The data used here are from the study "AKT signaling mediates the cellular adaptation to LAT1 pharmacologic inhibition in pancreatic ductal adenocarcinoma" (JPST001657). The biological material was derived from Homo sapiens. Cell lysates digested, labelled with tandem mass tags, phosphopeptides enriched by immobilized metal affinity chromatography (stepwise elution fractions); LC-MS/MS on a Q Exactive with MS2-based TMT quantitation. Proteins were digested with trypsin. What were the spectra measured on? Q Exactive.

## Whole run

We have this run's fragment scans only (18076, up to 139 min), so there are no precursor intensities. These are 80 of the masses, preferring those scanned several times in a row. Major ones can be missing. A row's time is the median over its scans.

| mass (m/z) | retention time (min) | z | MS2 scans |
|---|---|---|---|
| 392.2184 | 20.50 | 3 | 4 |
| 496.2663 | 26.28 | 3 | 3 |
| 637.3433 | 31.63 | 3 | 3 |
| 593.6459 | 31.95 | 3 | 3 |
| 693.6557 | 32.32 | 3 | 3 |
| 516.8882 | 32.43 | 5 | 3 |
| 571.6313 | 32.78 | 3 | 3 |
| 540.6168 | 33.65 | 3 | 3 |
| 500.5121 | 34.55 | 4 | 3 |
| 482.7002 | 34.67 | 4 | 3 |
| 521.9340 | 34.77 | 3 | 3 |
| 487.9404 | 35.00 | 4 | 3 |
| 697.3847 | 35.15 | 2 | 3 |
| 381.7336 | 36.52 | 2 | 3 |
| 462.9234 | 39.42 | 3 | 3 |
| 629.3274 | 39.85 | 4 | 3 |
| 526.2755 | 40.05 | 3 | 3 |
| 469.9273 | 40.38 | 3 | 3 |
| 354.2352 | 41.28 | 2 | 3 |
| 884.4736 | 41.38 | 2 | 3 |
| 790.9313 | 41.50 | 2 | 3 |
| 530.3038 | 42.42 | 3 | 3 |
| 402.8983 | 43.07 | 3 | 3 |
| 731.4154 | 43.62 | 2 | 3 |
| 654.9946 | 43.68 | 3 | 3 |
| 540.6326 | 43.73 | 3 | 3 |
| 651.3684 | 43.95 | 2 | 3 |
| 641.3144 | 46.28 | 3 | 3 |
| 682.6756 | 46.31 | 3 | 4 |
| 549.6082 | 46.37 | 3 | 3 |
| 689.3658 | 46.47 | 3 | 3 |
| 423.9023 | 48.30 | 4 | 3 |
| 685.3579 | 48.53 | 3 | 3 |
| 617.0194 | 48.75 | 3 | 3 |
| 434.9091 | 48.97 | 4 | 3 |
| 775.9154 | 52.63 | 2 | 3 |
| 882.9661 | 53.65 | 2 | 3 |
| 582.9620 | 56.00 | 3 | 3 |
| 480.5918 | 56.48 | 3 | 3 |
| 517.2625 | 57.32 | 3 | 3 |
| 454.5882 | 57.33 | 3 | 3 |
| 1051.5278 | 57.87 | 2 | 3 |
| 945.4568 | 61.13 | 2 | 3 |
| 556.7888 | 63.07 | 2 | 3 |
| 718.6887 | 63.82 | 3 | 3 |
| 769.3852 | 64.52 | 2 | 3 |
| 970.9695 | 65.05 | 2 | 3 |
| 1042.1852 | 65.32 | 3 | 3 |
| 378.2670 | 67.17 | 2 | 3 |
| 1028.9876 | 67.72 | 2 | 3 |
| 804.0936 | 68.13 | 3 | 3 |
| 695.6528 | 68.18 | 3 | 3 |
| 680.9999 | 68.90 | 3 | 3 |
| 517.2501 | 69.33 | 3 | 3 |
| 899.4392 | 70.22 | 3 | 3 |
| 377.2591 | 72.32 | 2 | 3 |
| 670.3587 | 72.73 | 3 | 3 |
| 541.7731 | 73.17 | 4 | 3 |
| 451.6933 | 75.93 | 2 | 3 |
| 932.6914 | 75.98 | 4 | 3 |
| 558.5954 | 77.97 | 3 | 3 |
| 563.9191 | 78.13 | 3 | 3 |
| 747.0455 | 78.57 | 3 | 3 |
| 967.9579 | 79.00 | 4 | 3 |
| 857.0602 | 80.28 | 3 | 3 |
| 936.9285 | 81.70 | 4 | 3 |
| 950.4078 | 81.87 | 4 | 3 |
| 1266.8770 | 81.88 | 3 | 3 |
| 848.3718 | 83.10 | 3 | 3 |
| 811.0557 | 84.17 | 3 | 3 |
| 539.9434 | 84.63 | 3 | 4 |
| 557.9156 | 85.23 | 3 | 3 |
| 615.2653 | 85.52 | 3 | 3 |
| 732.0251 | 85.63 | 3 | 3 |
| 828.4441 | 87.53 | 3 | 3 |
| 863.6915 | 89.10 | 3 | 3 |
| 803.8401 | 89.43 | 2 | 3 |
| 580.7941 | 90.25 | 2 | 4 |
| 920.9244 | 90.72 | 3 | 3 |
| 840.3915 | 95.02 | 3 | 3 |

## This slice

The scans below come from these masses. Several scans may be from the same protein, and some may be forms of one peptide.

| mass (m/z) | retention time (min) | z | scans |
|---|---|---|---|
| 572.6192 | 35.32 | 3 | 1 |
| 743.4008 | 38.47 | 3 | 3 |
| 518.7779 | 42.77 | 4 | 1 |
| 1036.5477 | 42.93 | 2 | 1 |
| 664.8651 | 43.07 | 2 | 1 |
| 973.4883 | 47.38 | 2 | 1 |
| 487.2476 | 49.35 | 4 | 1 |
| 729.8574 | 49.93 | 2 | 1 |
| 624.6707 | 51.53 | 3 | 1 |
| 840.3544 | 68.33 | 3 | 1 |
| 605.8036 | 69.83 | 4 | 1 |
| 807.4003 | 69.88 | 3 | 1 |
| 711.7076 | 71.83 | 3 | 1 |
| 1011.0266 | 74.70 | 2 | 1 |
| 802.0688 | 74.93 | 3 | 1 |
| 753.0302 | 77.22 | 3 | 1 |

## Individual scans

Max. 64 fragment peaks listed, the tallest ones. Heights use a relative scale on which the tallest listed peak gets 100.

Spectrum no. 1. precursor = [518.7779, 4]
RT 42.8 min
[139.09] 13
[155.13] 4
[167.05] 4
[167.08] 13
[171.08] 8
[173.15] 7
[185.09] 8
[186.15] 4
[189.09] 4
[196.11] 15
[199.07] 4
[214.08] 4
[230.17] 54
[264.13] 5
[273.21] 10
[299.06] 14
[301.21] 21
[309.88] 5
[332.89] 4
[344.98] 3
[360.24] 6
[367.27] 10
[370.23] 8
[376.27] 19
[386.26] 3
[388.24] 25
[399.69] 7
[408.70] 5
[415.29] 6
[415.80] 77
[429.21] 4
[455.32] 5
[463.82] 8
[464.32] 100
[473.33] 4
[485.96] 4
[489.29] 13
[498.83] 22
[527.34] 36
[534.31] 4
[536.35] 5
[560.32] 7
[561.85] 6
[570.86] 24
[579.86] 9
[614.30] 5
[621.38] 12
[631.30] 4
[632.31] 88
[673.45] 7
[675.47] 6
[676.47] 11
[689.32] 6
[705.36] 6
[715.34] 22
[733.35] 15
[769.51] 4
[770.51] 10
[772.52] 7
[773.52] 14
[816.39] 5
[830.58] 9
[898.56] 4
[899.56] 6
First choice: (tmt)-ASEDTTSGS(ph)PPK(tmt)K(tmt)
Confidence in the match: 0.95
Protein: Apoptosis inhibitor 5 (API5, Q9BZZ5)
Fragment matches: 464.32 y4^2+ | 632.31 b4 | 415.80 y3^2+ | 230.17 tag ion | 527.34 y6-H3PO4^2+ | 388.24 b2 | 570.86 y7-H3PO4^2+ | 715.34 b5-H2O | 498.83 y5-H3PO4^2+ | 301.21 b1 | 376.27 y1 | 733.35 b5 | 489.29 a3 | 621.38 y8-H3PO4^2+ | 273.21 a1 | 367.27 y2^2+ | 830.58 y3 | 171.08 TS-H2O internal | 370.23 b2-H2O | 705.36 a5 | 360.24 a2 | 455.32 PK(tmt) internal | 309.88 y4^3+ | 614.30 b4-H2O | 816.39 b6-H2O | 189.09 TS internal

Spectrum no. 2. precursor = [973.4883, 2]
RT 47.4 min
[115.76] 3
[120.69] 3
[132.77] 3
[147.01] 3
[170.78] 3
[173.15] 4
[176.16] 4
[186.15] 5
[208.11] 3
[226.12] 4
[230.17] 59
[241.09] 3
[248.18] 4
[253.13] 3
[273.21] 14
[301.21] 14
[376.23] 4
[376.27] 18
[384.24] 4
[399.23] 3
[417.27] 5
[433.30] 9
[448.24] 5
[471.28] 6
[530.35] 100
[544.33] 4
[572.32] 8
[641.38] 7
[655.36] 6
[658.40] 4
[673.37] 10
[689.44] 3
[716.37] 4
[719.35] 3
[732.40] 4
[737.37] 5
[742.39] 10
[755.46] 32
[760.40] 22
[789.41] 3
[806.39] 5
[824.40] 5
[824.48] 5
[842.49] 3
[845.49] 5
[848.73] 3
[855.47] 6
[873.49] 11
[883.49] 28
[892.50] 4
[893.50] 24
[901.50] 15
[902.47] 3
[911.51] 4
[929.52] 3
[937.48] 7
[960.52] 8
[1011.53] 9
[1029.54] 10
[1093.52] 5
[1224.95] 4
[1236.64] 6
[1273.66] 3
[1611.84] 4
First choice: (tmt)-AM(ox)STTSIS(ph)SPQPGK(tmt)
Confidence in the match: 0.60
Next best: (tmt)-AM(ox)STTSISS(ph)PQPGK(tmt) (0.35)
Too few site-determining ions to place the modification firmly.
Protein: Drebrin-like protein (DBNL, Q9UJU6)
Fragment matches for the first candidate: 530.35 y3 | 230.17 tag ion | 755.46 y5 | 760.40 b6-CH4SO | 376.27 y1 | 301.21 b1 | 273.21 a1 | 873.49 b7-CH4SO | 673.37 b5-CH4SO | 433.30 y2 | 572.32 b4-CH4SO | 641.38 y4-NH3 | 937.48 b7 | 471.28 b3-CH4SO | 824.48 y6-H2O | 824.40 b6 | 806.39 b6-H2O | 737.37 b5 | 448.24 b2 | 1093.52 b9-H3PO4 | 384.24 b2-CH4SO | 226.12 PQ internal | 911.51 y7-H3PO4 | 658.40 y4 | 719.35 b5-H2O | 842.49 y6

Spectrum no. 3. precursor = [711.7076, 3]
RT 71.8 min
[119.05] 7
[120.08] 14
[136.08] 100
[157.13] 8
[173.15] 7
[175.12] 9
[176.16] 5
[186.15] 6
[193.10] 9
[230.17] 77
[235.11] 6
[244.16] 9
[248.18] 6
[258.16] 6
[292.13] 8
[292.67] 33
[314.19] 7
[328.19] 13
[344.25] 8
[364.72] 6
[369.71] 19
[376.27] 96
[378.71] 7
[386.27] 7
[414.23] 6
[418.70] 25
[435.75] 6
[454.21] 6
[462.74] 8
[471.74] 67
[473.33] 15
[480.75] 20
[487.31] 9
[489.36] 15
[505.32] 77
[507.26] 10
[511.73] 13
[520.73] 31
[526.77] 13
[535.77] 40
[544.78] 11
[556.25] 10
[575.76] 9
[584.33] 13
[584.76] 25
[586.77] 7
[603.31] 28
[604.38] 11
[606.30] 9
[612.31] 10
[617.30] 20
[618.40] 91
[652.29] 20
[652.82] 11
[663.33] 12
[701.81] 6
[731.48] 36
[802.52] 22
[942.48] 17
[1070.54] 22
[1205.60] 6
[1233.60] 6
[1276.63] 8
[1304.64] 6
First choice: (tmt)-RES(ph)ATADAGYAILEK(tmt)
Confidence in the match: 0.99
Protein: RNA-binding protein 10 (RBM10, P98175)
Fragment matches: 136.08 immonium Y | 376.27 y1 | 618.40 y3 | 230.17 tag ion | 505.32 y2 | 471.74 b7-H3PO4^2+ | 535.77 b9-H3PO4^2+ | 731.48 y4 | 292.67 b3-H3PO4^2+ | 520.73 b7^2+ | 418.70 b5-H2O^2+ | 584.76 b9^2+ | 802.52 y5 | 1070.54 b9-H3PO4 | 617.30 b10-H3PO4^2+ | 942.48 b7-H3PO4 | 328.19 b4-H3PO4^2+ | 584.33 b3-H3PO4 | 511.73 b7-H2O^2+ | 652.82 b11-H3PO4^2+ | 507.26 b8-H3PO4^2+ | 556.25 b8^2+ | 487.31 y2-H2O | 575.76 b9-H2O^2+ | 292.13 AGY internal | 386.27 b1 | 378.71 b5-H3PO4^2+ | 258.16 b2^2+ | 414.23 b6-H3PO4^2+ | 454.21 b6-H2O^2+ | 1304.64 b11-H3PO4 | 701.81 b11^2+ | 235.11 YA internal | 1233.60 b10-H3PO4

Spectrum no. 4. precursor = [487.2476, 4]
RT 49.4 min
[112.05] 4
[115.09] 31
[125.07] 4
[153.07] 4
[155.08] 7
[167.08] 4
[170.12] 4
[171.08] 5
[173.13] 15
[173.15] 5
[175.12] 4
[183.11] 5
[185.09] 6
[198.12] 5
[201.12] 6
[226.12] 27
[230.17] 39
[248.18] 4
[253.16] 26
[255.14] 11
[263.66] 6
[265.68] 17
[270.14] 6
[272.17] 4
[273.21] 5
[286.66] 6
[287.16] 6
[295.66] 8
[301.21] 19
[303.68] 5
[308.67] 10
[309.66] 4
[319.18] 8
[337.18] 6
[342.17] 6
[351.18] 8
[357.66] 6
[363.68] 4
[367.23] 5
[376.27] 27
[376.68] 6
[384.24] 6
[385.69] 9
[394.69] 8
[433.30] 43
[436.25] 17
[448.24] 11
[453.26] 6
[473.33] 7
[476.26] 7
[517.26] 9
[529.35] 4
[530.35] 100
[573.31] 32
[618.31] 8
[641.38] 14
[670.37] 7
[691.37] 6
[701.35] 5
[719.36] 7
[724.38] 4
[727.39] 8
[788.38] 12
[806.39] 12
First choice: (tmt)-AM(ox)S(ph)TTSISSPQPGK(tmt)
Confidence in the match: 0.65
Next best: (tmt)-AM(ox)ST(ph)TSISSPQPGK(tmt) (0.15); (tmt)-AM(ox)STTSISS(ph)PQPGK(tmt) (0.05)
Too few site-determining ions to place the modification firmly.
Protein: Drebrin-like protein (DBNL, Q9UJU6)
Fragment matches for the first candidate: 530.35 y3 | 433.30 y2 | 230.17 tag ion | 376.27 y1 | 301.21 b1 | 265.68 y3^2+ | 641.38 y4-NH3 | 806.39 b6-H3PO4 | 448.24 b2 | 517.26 b3-H3PO4 | 618.31 b4-H3PO4 | 719.36 b5-H3PO4 | 384.24 b2-CH4SO | 273.21 a1

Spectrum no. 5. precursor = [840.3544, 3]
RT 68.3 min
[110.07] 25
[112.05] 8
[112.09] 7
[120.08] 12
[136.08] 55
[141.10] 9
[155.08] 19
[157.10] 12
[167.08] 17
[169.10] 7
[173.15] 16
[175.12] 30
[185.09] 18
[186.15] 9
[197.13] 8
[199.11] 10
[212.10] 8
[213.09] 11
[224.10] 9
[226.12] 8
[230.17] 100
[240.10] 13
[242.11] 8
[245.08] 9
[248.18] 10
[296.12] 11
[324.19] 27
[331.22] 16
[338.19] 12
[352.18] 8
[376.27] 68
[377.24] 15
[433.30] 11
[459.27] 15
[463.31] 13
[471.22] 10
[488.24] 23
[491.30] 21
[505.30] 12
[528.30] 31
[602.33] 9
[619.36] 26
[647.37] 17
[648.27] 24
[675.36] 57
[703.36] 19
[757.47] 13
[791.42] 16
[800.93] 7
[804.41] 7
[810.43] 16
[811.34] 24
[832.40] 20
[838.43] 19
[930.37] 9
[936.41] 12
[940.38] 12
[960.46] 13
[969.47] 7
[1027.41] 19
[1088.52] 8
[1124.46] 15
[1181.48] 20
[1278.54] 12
First choice: (tmt)-TQS(ph)FYMSSPGPSEYC(cam)PSER
Confidence in the match: 0.99
Protein: Protein spire homolog 1 (SPIRE1, Q08AE8)
Fragment matches: 230.17 tag ion | 675.36 b4-H3PO4 | 136.08 immonium Y | 528.30 b3-H3PO4 | 175.12 y1 | 648.27 y5 | 811.34 y6 | 488.24 y4 | 1181.48 y10 | 1027.41 y8 | 838.43 b5-H3PO4 | 331.22 b1 | 1124.46 y9 | 459.27 b2 | 1278.54 y11 | 120.08 immonium F | 936.41 b5 | 940.38 y7 | 471.22 y4-NH3 | 224.10 SPG-H2O internal | 242.11 SPG internal | 112.09 immonium R-NH3 | 969.47 b6-H3PO4

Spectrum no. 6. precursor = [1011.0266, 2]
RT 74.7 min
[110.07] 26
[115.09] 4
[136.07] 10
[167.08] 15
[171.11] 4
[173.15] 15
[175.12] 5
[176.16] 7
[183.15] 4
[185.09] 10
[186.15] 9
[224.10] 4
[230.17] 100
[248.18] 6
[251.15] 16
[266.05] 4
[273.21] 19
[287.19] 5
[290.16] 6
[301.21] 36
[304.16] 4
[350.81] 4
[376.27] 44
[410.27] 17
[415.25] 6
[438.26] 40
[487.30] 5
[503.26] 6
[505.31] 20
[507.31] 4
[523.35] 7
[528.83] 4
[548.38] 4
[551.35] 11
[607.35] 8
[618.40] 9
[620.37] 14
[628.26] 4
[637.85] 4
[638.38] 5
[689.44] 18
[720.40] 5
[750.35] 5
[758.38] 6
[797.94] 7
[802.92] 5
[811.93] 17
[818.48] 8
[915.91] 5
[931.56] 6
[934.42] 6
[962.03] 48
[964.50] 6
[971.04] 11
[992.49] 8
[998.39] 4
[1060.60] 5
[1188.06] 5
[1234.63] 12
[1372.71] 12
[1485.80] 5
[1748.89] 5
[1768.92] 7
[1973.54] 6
First choice: (tmt)-AHLS(ph)ENELEALEK(tmt)
Confidence in the match: 0.99
Protein: RNA-binding protein 10 (RBM10, P98175)
Fragment matches: 230.17 tag ion | 962.03 p-H3PO4^2+ | 376.27 y1 | 438.26 b2 | 301.21 b1 | 110.07 immonium H | 505.31 y2 | 273.21 a1 | 689.44 y4 | 410.27 a2 | 811.93 y12-H3PO4^2+ | 251.15 HL internal | 620.37 b4-H3PO4 | 1372.71 y10-H3PO4 | 1234.63 b9-H3PO4 | 551.35 b3 | 618.40 y3 | 818.48 y5 | 992.49 b7-H3PO4 | 523.35 a3 | 931.56 y6 | 1485.80 y11-H3PO4 | 1060.60 y7 | 750.35 b11-NH3^2+ | 487.30 y2-H2O

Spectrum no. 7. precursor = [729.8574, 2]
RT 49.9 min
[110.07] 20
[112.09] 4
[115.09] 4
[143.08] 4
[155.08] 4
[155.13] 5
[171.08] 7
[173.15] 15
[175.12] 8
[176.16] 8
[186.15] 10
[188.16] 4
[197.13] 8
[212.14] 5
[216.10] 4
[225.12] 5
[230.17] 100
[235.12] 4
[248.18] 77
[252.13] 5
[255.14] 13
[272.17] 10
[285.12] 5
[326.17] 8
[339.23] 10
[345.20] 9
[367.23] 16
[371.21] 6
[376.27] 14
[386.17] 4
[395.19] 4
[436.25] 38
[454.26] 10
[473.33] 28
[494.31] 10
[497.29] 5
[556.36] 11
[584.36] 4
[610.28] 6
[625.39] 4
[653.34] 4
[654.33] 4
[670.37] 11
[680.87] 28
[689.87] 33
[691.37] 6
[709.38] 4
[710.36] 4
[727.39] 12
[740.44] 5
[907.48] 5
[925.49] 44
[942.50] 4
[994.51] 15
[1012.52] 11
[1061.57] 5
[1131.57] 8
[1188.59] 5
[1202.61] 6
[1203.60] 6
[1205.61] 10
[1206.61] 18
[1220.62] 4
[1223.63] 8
First choice: (tmt)-HS(ph)PTGPPGFPR
Confidence in the match: 0.98
Protein: RNA-binding protein 10 (RBM10, P98175)
Fragment matches: 230.17 tag ion | 925.49 y9 | 436.25 b2-H3PO4 | 680.87 p-H3PO4^2+ | 110.07 immonium H | 367.23 b1 | 994.51 y10-H3PO4 | 255.14 y2-NH3 | 727.39 y7 | 670.37 y6 | 339.23 a1 | 272.17 y2 | 175.12 y1 | 691.37 b5-H3PO4 | 252.13 GPP internal | 907.48 y9-H2O | 112.09 immonium R-NH3 | 710.36 y7-NH3 | 653.34 y6-NH3 | 942.50 b8-H3PO4 | 386.17 b5-H2O^2+

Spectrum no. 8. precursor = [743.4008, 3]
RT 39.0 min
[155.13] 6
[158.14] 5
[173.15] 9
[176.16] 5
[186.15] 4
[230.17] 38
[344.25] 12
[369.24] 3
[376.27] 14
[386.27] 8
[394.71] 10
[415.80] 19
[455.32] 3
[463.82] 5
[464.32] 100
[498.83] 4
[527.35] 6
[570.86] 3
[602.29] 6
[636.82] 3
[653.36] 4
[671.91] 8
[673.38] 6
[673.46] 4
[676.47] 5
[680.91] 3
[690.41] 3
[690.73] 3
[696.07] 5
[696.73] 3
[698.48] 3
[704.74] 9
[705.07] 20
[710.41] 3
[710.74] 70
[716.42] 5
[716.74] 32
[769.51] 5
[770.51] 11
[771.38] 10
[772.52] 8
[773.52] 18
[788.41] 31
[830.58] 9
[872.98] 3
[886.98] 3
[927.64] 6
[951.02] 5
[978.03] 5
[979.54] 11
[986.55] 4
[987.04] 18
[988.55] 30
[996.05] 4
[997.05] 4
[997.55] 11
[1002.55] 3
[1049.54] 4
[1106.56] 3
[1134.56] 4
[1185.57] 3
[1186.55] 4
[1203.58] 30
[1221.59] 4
Against scan 1, the neutral mass is about 156.10 Da heavier. Shared peaks include scan 1's y1, y3, y3^2+ and y4^2+. Shifted by that mass: that scan's b4 to 788.41 (b5 here).
First choice: (tmt)-RASEDTTSGS(ph)PPK(tmt)K(tmt)
Confidence in the match: 0.99
Protein: Apoptosis inhibitor 5 (API5, Q9BZZ5)
Fragment matches: 464.32 y4^2+ | 710.74 p-H3PO4^3+ | 230.17 tag ion | 788.41 b5 | 1203.58 b10-H3PO4 | 415.80 y3^2+ | 376.27 y1 | 771.38 b5-NH3 | 394.71 b5^2+ | 830.58 y3 | 671.91 y9-H3PO4^2+ | 386.27 b1 | 927.64 y4 | 673.38 b4 | 602.29 b10-H3PO4^2+ | 527.35 y6-H3PO4^2+ | 1134.56 b9 | 498.83 y5-H3PO4^2+ | 455.32 PK(tmt) internal | 872.98 y13-H3PO4^2+ | 1106.56 a9 | 570.86 y7-H3PO4^2+

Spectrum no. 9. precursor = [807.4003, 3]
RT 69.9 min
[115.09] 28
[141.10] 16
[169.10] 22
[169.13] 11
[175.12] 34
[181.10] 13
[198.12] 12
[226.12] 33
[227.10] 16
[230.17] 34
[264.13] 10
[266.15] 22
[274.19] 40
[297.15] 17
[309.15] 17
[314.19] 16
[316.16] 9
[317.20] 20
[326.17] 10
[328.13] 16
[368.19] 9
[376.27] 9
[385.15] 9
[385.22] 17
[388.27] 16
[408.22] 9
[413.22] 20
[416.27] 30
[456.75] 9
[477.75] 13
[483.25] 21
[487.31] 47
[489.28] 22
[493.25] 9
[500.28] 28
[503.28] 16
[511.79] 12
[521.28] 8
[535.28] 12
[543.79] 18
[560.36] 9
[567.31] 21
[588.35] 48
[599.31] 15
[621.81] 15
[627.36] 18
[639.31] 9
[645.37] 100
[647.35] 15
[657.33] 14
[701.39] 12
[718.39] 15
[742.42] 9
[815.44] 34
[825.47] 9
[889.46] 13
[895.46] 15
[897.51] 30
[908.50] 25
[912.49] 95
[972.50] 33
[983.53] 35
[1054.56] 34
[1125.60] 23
First choice: (tmt)-SVATGPM(ox)T(ph)PQAAAPPAFPEVR
Confidence in the match: 0.99
Protein: G protein-regulated inducer of neurite outgrowth 1 (GPRIN1, Q7Z2K8)
Fragment matches: 645.37 b5 | 912.49 y8 | 588.35 b4 | 487.31 b3 | 274.19 y2 | 983.53 y9 | 175.12 y1 | 1054.56 y10 | 230.17 tag ion | 815.44 y7 | 226.12 PQ internal | 972.50 b8-H3PO4 | 416.27 b2 | 500.28 y4 | 1125.60 y11 | 266.15 APP internal | 169.10 AP internal | 483.25 y4-NH3 | 317.20 b1 | 413.22 PPAF internal | 627.36 b5-H2O | 297.15 PQA internal | 385.22 y3-H2O | 141.10 AP-CO internal | 227.10 PE internal | 388.27 a2 | 895.46 y8-NH3 | 718.39 y6 | 647.35 y5 | 889.46 b7 | 198.12 PQ-CO internal | 326.17 PEV internal | 456.75 y8^2+ | 742.42 b6 | 316.16 PAF internal | 368.19 PQAA internal | 408.22 y7^2+ | 825.47 b7-CH4SO | 560.36 a4 | 639.31 PPAFPE internal

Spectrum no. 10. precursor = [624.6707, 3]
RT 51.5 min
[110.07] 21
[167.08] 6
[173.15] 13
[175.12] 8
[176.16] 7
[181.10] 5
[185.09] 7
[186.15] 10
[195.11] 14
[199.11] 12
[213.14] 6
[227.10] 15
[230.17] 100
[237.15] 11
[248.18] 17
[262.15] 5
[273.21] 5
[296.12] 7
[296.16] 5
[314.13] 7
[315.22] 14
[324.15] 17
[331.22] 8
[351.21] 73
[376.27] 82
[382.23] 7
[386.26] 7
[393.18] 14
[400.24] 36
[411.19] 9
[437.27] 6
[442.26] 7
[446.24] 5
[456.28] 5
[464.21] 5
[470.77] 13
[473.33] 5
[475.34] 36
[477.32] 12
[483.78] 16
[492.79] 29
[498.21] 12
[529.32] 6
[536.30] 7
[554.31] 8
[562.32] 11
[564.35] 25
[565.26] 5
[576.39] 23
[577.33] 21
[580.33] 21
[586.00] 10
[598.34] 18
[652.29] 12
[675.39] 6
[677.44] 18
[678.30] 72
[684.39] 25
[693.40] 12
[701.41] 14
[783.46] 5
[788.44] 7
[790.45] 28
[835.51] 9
First choice: (tmt)-SRLDVT(ph)TPESTK(tmt)
Confidence in the match: 0.75
Next best: (tmt)-SRLDVTT(ph)PESTK(tmt) (0.25)
Too few site-determining ions to place the modification firmly.
Protein: a variant or close relative of Protein spire homolog 1 (SPIRE1, Q08AE8)
Fragment matches for the first candidate: 230.17 tag ion | 376.27 y1 | 351.21 b4^2+ | 492.79 b7-H3PO4^2+ | 790.45 y5 | 684.39 b4-NH3 | 564.35 y3 | 701.41 b4 | 693.40 y4 | 477.32 y2 | 237.15 b2^2+ | 314.13 PES internal | 296.12 PES-H2O internal | 442.26 b6-H3PO4^2+ | 675.39 y4-H2O | 783.46 b5-NH3 | 456.28 b2-NH3

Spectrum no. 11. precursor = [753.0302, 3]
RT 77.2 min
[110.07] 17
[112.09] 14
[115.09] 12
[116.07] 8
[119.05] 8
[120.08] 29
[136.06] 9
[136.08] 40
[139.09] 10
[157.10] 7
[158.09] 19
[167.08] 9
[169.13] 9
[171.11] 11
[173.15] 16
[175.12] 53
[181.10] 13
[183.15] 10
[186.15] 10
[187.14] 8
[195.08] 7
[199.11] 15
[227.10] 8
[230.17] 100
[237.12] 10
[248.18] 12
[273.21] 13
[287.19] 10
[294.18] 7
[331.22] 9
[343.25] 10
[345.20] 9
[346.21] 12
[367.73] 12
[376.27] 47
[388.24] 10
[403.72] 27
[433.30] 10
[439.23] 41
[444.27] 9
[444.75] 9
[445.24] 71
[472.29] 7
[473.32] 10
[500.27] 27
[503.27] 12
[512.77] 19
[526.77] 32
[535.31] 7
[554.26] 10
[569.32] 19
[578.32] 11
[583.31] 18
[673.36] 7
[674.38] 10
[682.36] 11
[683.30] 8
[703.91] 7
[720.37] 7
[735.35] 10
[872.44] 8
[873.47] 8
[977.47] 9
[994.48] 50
First choice: (tmt)-GTFRDT(ph)YIPTIEDTYR
Confidence in the match: 0.99
Protein: GTP-binding protein Di-Ras1 (DIRAS1, O95057)
Fragment matches: 230.17 tag ion | 445.24 b6-H3PO4^2+ | 175.12 y1 | 994.48 y8 | 439.23 y3 | 136.08 immonium Y | 526.77 b7-H3PO4^2+ | 120.08 immonium F | 403.72 b5^2+ | 158.09 y1-NH3 | 583.31 b8-H3PO4^2+ | 199.11 PT internal | 112.09 immonium R-NH3 | 181.10 PT-H2O internal | 346.21 b4^2+ | 682.36 b10-H3PO4^2+ | 171.11 PT-CO internal | 388.24 b2 | 554.26 y4 | 674.38 b4-NH3 | 287.19 b1 | 683.30 y5 | 720.37 p-H3PO4^3+ | 535.31 b3

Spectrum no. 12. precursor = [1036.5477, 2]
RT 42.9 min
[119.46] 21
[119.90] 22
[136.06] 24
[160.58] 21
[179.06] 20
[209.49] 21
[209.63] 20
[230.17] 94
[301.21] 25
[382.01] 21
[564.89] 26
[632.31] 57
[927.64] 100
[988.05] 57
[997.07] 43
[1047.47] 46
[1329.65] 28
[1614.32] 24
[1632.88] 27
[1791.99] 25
First choice: (tmt)-ASEDTTSGS(ph)PPK(tmt)K(tmt)
Confidence in the match: 0.80
Protein: Apoptosis inhibitor 5 (API5, Q9BZZ5), if the peptide is right
Fragment matches: 927.64 y4 | 230.17 tag ion | 632.31 b4 | 1047.47 b9-H3PO4 | 301.21 b1

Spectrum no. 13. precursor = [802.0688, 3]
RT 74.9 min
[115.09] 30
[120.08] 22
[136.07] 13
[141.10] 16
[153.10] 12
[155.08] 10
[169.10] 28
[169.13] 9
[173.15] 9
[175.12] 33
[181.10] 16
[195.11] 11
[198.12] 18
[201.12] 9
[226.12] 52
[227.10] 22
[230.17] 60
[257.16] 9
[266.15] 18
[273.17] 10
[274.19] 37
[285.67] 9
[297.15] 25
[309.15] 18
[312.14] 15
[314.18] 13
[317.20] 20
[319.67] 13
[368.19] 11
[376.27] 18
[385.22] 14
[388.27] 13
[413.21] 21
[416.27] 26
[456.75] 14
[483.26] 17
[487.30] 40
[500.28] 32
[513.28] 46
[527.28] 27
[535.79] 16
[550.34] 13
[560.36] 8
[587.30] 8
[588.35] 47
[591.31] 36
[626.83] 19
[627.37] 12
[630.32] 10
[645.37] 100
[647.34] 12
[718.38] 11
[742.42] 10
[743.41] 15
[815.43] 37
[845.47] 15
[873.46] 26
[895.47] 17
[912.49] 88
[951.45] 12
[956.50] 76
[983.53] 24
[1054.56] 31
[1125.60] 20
Compared with scan 9, this peptide measures about 15.99 Da lighter. The peaks in common include scan 9's y5, y6, y7, y8, y8^2+, y9, y10 and y11. Moved by the same mass: that scan's b7 to 873.46.
First choice: (tmt)-SVATGPMT(ph)PQAAAPPAFPEVR
Confidence in the match: 0.99
Protein: G protein-regulated inducer of neurite outgrowth 1 (GPRIN1, Q7Z2K8)
Fragment matches: 645.37 b5 | 912.49 y8 | 956.50 b8-H3PO4 | 230.17 tag ion | 226.12 PQ internal | 588.35 b4 | 487.30 b3 | 274.19 y2 | 815.43 y7 | 175.12 y1 | 500.28 y4 | 1054.56 y10 | 169.10 AP internal | 416.27 b2 | 873.46 b7 | 297.15 PQA internal | 983.53 y9 | 227.10 PE internal | 120.08 immonium F | 413.21 PPAF internal | 317.20 b1 | 1125.60 y11 | 266.15 APP internal | 198.12 PQ-CO internal | 483.26 y4-NH3 | 895.47 y8-NH3 | 141.10 AP-CO internal | 845.47 a7 | 385.22 y3-H2O | 456.75 y8^2+ | 388.27 a2 | 627.37 b5-H2O | 647.34 y5 | 368.19 PQAA internal | 718.38 y6 | 195.11 PP internal | 742.42 b6 | 155.08 GP internal | 630.32 y5-NH3 | 257.16 y2-NH3 | 560.36 a4

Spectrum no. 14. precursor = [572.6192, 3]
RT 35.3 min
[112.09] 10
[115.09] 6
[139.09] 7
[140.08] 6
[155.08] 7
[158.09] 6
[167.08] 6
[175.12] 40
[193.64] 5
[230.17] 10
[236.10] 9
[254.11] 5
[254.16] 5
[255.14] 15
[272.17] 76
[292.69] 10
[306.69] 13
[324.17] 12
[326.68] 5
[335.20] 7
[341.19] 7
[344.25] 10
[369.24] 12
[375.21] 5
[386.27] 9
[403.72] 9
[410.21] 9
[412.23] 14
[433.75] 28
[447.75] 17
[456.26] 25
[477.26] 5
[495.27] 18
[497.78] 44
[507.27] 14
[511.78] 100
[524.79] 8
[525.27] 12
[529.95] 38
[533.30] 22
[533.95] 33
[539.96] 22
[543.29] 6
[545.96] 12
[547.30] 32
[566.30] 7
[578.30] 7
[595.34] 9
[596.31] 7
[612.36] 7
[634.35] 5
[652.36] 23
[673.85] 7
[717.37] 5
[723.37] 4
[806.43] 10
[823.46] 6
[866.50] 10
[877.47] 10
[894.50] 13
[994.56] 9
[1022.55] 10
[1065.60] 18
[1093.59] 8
First choice: (tmt)-RPEGPGAQAPSS(ph)PR
Confidence in the match: 0.98
Protein: Alpha-taxilin (TXLNA, P40222)
Fragment matches: 511.78 b8^2+ | 272.17 y2 | 175.12 y1 | 547.30 b9^2+ | 652.36 b4-NH3 | 539.96 p-H3PO4^3+ | 1065.60 a9 | 447.75 b7^2+ | 255.14 y2-NH3 | 412.23 b6^2+ | 306.69 b3^2+ | 894.50 b7 | 525.27 y5-H3PO4 | 866.50 a7 | 806.43 b6-NH3 | 112.09 immonium R-NH3 | 877.47 b7-NH3 | 1022.55 b8 | 230.17 tag ion | 386.27 b1 | 595.34 b3-NH3 | 403.72 b6-NH3^2+ | 994.56 a8 | 1093.59 b9 | 673.85 b12-H3PO4^2+ | 612.36 b3 | 341.19 y3-H3PO4 | 335.20 b4^2+ | 155.08 GP internal | 596.31 y6-H3PO4 | 158.09 y1-NH3 | 823.46 b6 | 375.21 b5-NH3^2+ | 193.64 b1^2+ | 326.68 b4-NH3^2+ | 254.16 y2-H2O

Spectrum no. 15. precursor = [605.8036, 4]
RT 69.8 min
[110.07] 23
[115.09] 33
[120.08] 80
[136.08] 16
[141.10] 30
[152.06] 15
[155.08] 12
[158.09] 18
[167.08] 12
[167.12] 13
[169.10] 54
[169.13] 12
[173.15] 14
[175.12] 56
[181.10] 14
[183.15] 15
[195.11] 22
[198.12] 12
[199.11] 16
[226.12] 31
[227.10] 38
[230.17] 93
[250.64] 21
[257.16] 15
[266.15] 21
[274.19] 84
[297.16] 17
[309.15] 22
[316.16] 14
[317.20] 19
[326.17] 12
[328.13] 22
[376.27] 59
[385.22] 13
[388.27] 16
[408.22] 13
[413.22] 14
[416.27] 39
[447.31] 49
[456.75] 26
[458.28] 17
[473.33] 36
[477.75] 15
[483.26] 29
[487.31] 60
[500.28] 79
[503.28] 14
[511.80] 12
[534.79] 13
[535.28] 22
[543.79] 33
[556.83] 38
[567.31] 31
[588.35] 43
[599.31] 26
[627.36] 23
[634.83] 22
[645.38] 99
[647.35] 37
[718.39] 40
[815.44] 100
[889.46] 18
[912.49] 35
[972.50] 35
Same neutral mass as scan 9, in a different charge state and at about the same time. The peaks in common include scan 9's y2, y4, y5, y6, y7, y7^2+, y8 and y8^2+.
First choice: (tmt)-SVATGPM(ox)T(ph)PQAAAPPAFPEVR
Confidence in the match: 0.99
Protein: G protein-regulated inducer of neurite outgrowth 1 (GPRIN1, Q7Z2K8)
Fragment matches: 815.44 y7 | 645.38 b5 | 230.17 tag ion | 274.19 y2 | 120.08 immonium F | 500.28 y4 | 487.31 b3 | 175.12 y1 | 169.10 AP internal | 588.35 b4 | 718.39 y6 | 416.27 b2 | 227.10 PE internal | 647.35 y5 | 912.49 y8 | 972.50 b8-H3PO4 | 226.12 PQ internal | 141.10 AP-CO internal | 483.26 y4-NH3 | 456.75 y8^2+ | 627.36 b5-H2O | 195.11 PP internal | 266.15 APP internal | 250.64 y4^2+ | 317.20 b1 | 889.46 b7 | 158.09 y1-NH3 | 297.16 PQA internal | 199.11 PE-CO internal | 388.27 a2 | 257.16 y2-NH3 | 316.16 PAF internal | 413.22 PPAF internal | 408.22 y7^2+ | 167.12 PP-CO internal | 385.22 y3-H2O | 155.08 GP internal | 326.17 PEV internal | 198.12 PQ-CO internal

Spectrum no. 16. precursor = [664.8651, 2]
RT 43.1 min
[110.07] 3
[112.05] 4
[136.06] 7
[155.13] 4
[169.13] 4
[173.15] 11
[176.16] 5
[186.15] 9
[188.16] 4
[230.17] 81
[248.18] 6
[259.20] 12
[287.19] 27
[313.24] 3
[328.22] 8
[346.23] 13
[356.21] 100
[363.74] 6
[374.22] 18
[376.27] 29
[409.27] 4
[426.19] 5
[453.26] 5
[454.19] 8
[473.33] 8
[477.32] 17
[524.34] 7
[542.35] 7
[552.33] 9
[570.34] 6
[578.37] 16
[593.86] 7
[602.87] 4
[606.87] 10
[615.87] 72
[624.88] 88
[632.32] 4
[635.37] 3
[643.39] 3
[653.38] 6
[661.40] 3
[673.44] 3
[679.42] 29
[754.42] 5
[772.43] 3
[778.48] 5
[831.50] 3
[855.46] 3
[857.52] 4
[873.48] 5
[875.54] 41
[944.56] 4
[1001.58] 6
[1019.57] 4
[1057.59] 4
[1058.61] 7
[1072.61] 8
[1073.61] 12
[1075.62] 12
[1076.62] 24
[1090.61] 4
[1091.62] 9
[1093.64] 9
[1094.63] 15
First choice: (tmt)-GS(ph)PVTTTK(tmt)
Confidence in the match: 0.99
Protein: G protein-regulated inducer of neurite outgrowth 1 (GPRIN1, Q7Z2K8)
Fragment matches: 356.21 b2-H3PO4 | 230.17 tag ion | 615.87 p-H3PO4^2+ | 875.54 y6 | 376.27 y1 | 679.42 y4 | 287.19 b1 | 477.32 y2 | 578.37 y3 | 259.20 a1 | 552.33 b4-H3PO4 | 454.19 b2 | 653.38 b5-H3PO4 | 778.48 y5 | 426.19 a2 | 453.26 b3-H3PO4 | 754.42 b6-H3PO4 | 944.56 y7-H3PO4 | 857.52 y6-H2O | 661.40 y4-H2O

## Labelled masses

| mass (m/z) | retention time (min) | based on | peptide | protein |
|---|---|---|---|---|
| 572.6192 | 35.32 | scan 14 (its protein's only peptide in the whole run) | (tmt)-RPEGPGAQAPSS(ph)PR | TXLNA (rests on one peptide) |
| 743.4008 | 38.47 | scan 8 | (tmt)-RASEDTTSGS(ph)PPK(tmt)K(tmt) | API5 |
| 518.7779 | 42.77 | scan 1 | (tmt)-ASEDTTSGS(ph)PPK(tmt)K(tmt) | API5 |
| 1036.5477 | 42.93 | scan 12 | (tmt)-ASEDTTSGS(ph)PPK(tmt)K(tmt) (uncertain) | API5, if the peptide is right |
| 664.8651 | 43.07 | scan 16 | (tmt)-GS(ph)PVTTTK(tmt) | GPRIN1 |
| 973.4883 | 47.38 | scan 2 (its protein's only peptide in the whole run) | (tmt)-AM(ox)STTSIS(ph)SPQPGK(tmt) (site uncertain) | DBNL (rests on one peptide) |
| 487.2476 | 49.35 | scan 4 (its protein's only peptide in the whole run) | (tmt)-AM(ox)S(ph)TTSISSPQPGK(tmt) (site uncertain) | DBNL (rests on one peptide) |
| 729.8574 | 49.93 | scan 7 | (tmt)-HS(ph)PTGPPGFPR | RBM10 |
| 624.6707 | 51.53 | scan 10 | (tmt)-SRLDVT(ph)TPESTK(tmt) (site uncertain) | a variant or close relative of SPIRE1 |
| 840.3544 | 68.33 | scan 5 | (tmt)-TQS(ph)FYMSSPGPSEYC(cam)PSER | SPIRE1 |
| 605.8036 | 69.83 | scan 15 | (tmt)-SVATGPM(ox)T(ph)PQAAAPPAFPEVR | GPRIN1 |
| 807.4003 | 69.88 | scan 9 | (tmt)-SVATGPM(ox)T(ph)PQAAAPPAFPEVR | GPRIN1 |
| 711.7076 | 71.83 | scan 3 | (tmt)-RES(ph)ATADAGYAILEK(tmt) | RBM10 |
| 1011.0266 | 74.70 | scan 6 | (tmt)-AHLS(ph)ENELEALEK(tmt) | RBM10 |
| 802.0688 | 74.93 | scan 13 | (tmt)-SVATGPMT(ph)PQAAAPPAFPEVR | GPRIN1 |
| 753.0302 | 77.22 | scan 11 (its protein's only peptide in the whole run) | (tmt)-GTFRDT(ph)YIPTIEDTYR | DIRAS1 (rests on one peptide) |

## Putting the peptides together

- Scans 1 and 8: 2 peptides of Apoptosis inhibitor 5 (API5, Q9BZZ5). These scans cover residues 455-468 of its 524 residues. Scan 12 may belong here too.
- Scans 3, 6 and 7: 3 peptides of RNA-binding protein 10 (RBM10, P98175). These scans cover residues 88-98, 685-699 and 794-806 of its 930 residues.
- Scans 5 and 10: 2 peptides of Protein spire homolog 1 (SPIRE1, Q08AE8) or of its close relatives.
- Scans 9, 13, 15 and 16: 2 peptides of G protein-regulated inducer of neurite outgrowth 1 (GPRIN1, Q7Z2K8). These scans cover residues 614-621 and 870-890 of its 1008 residues.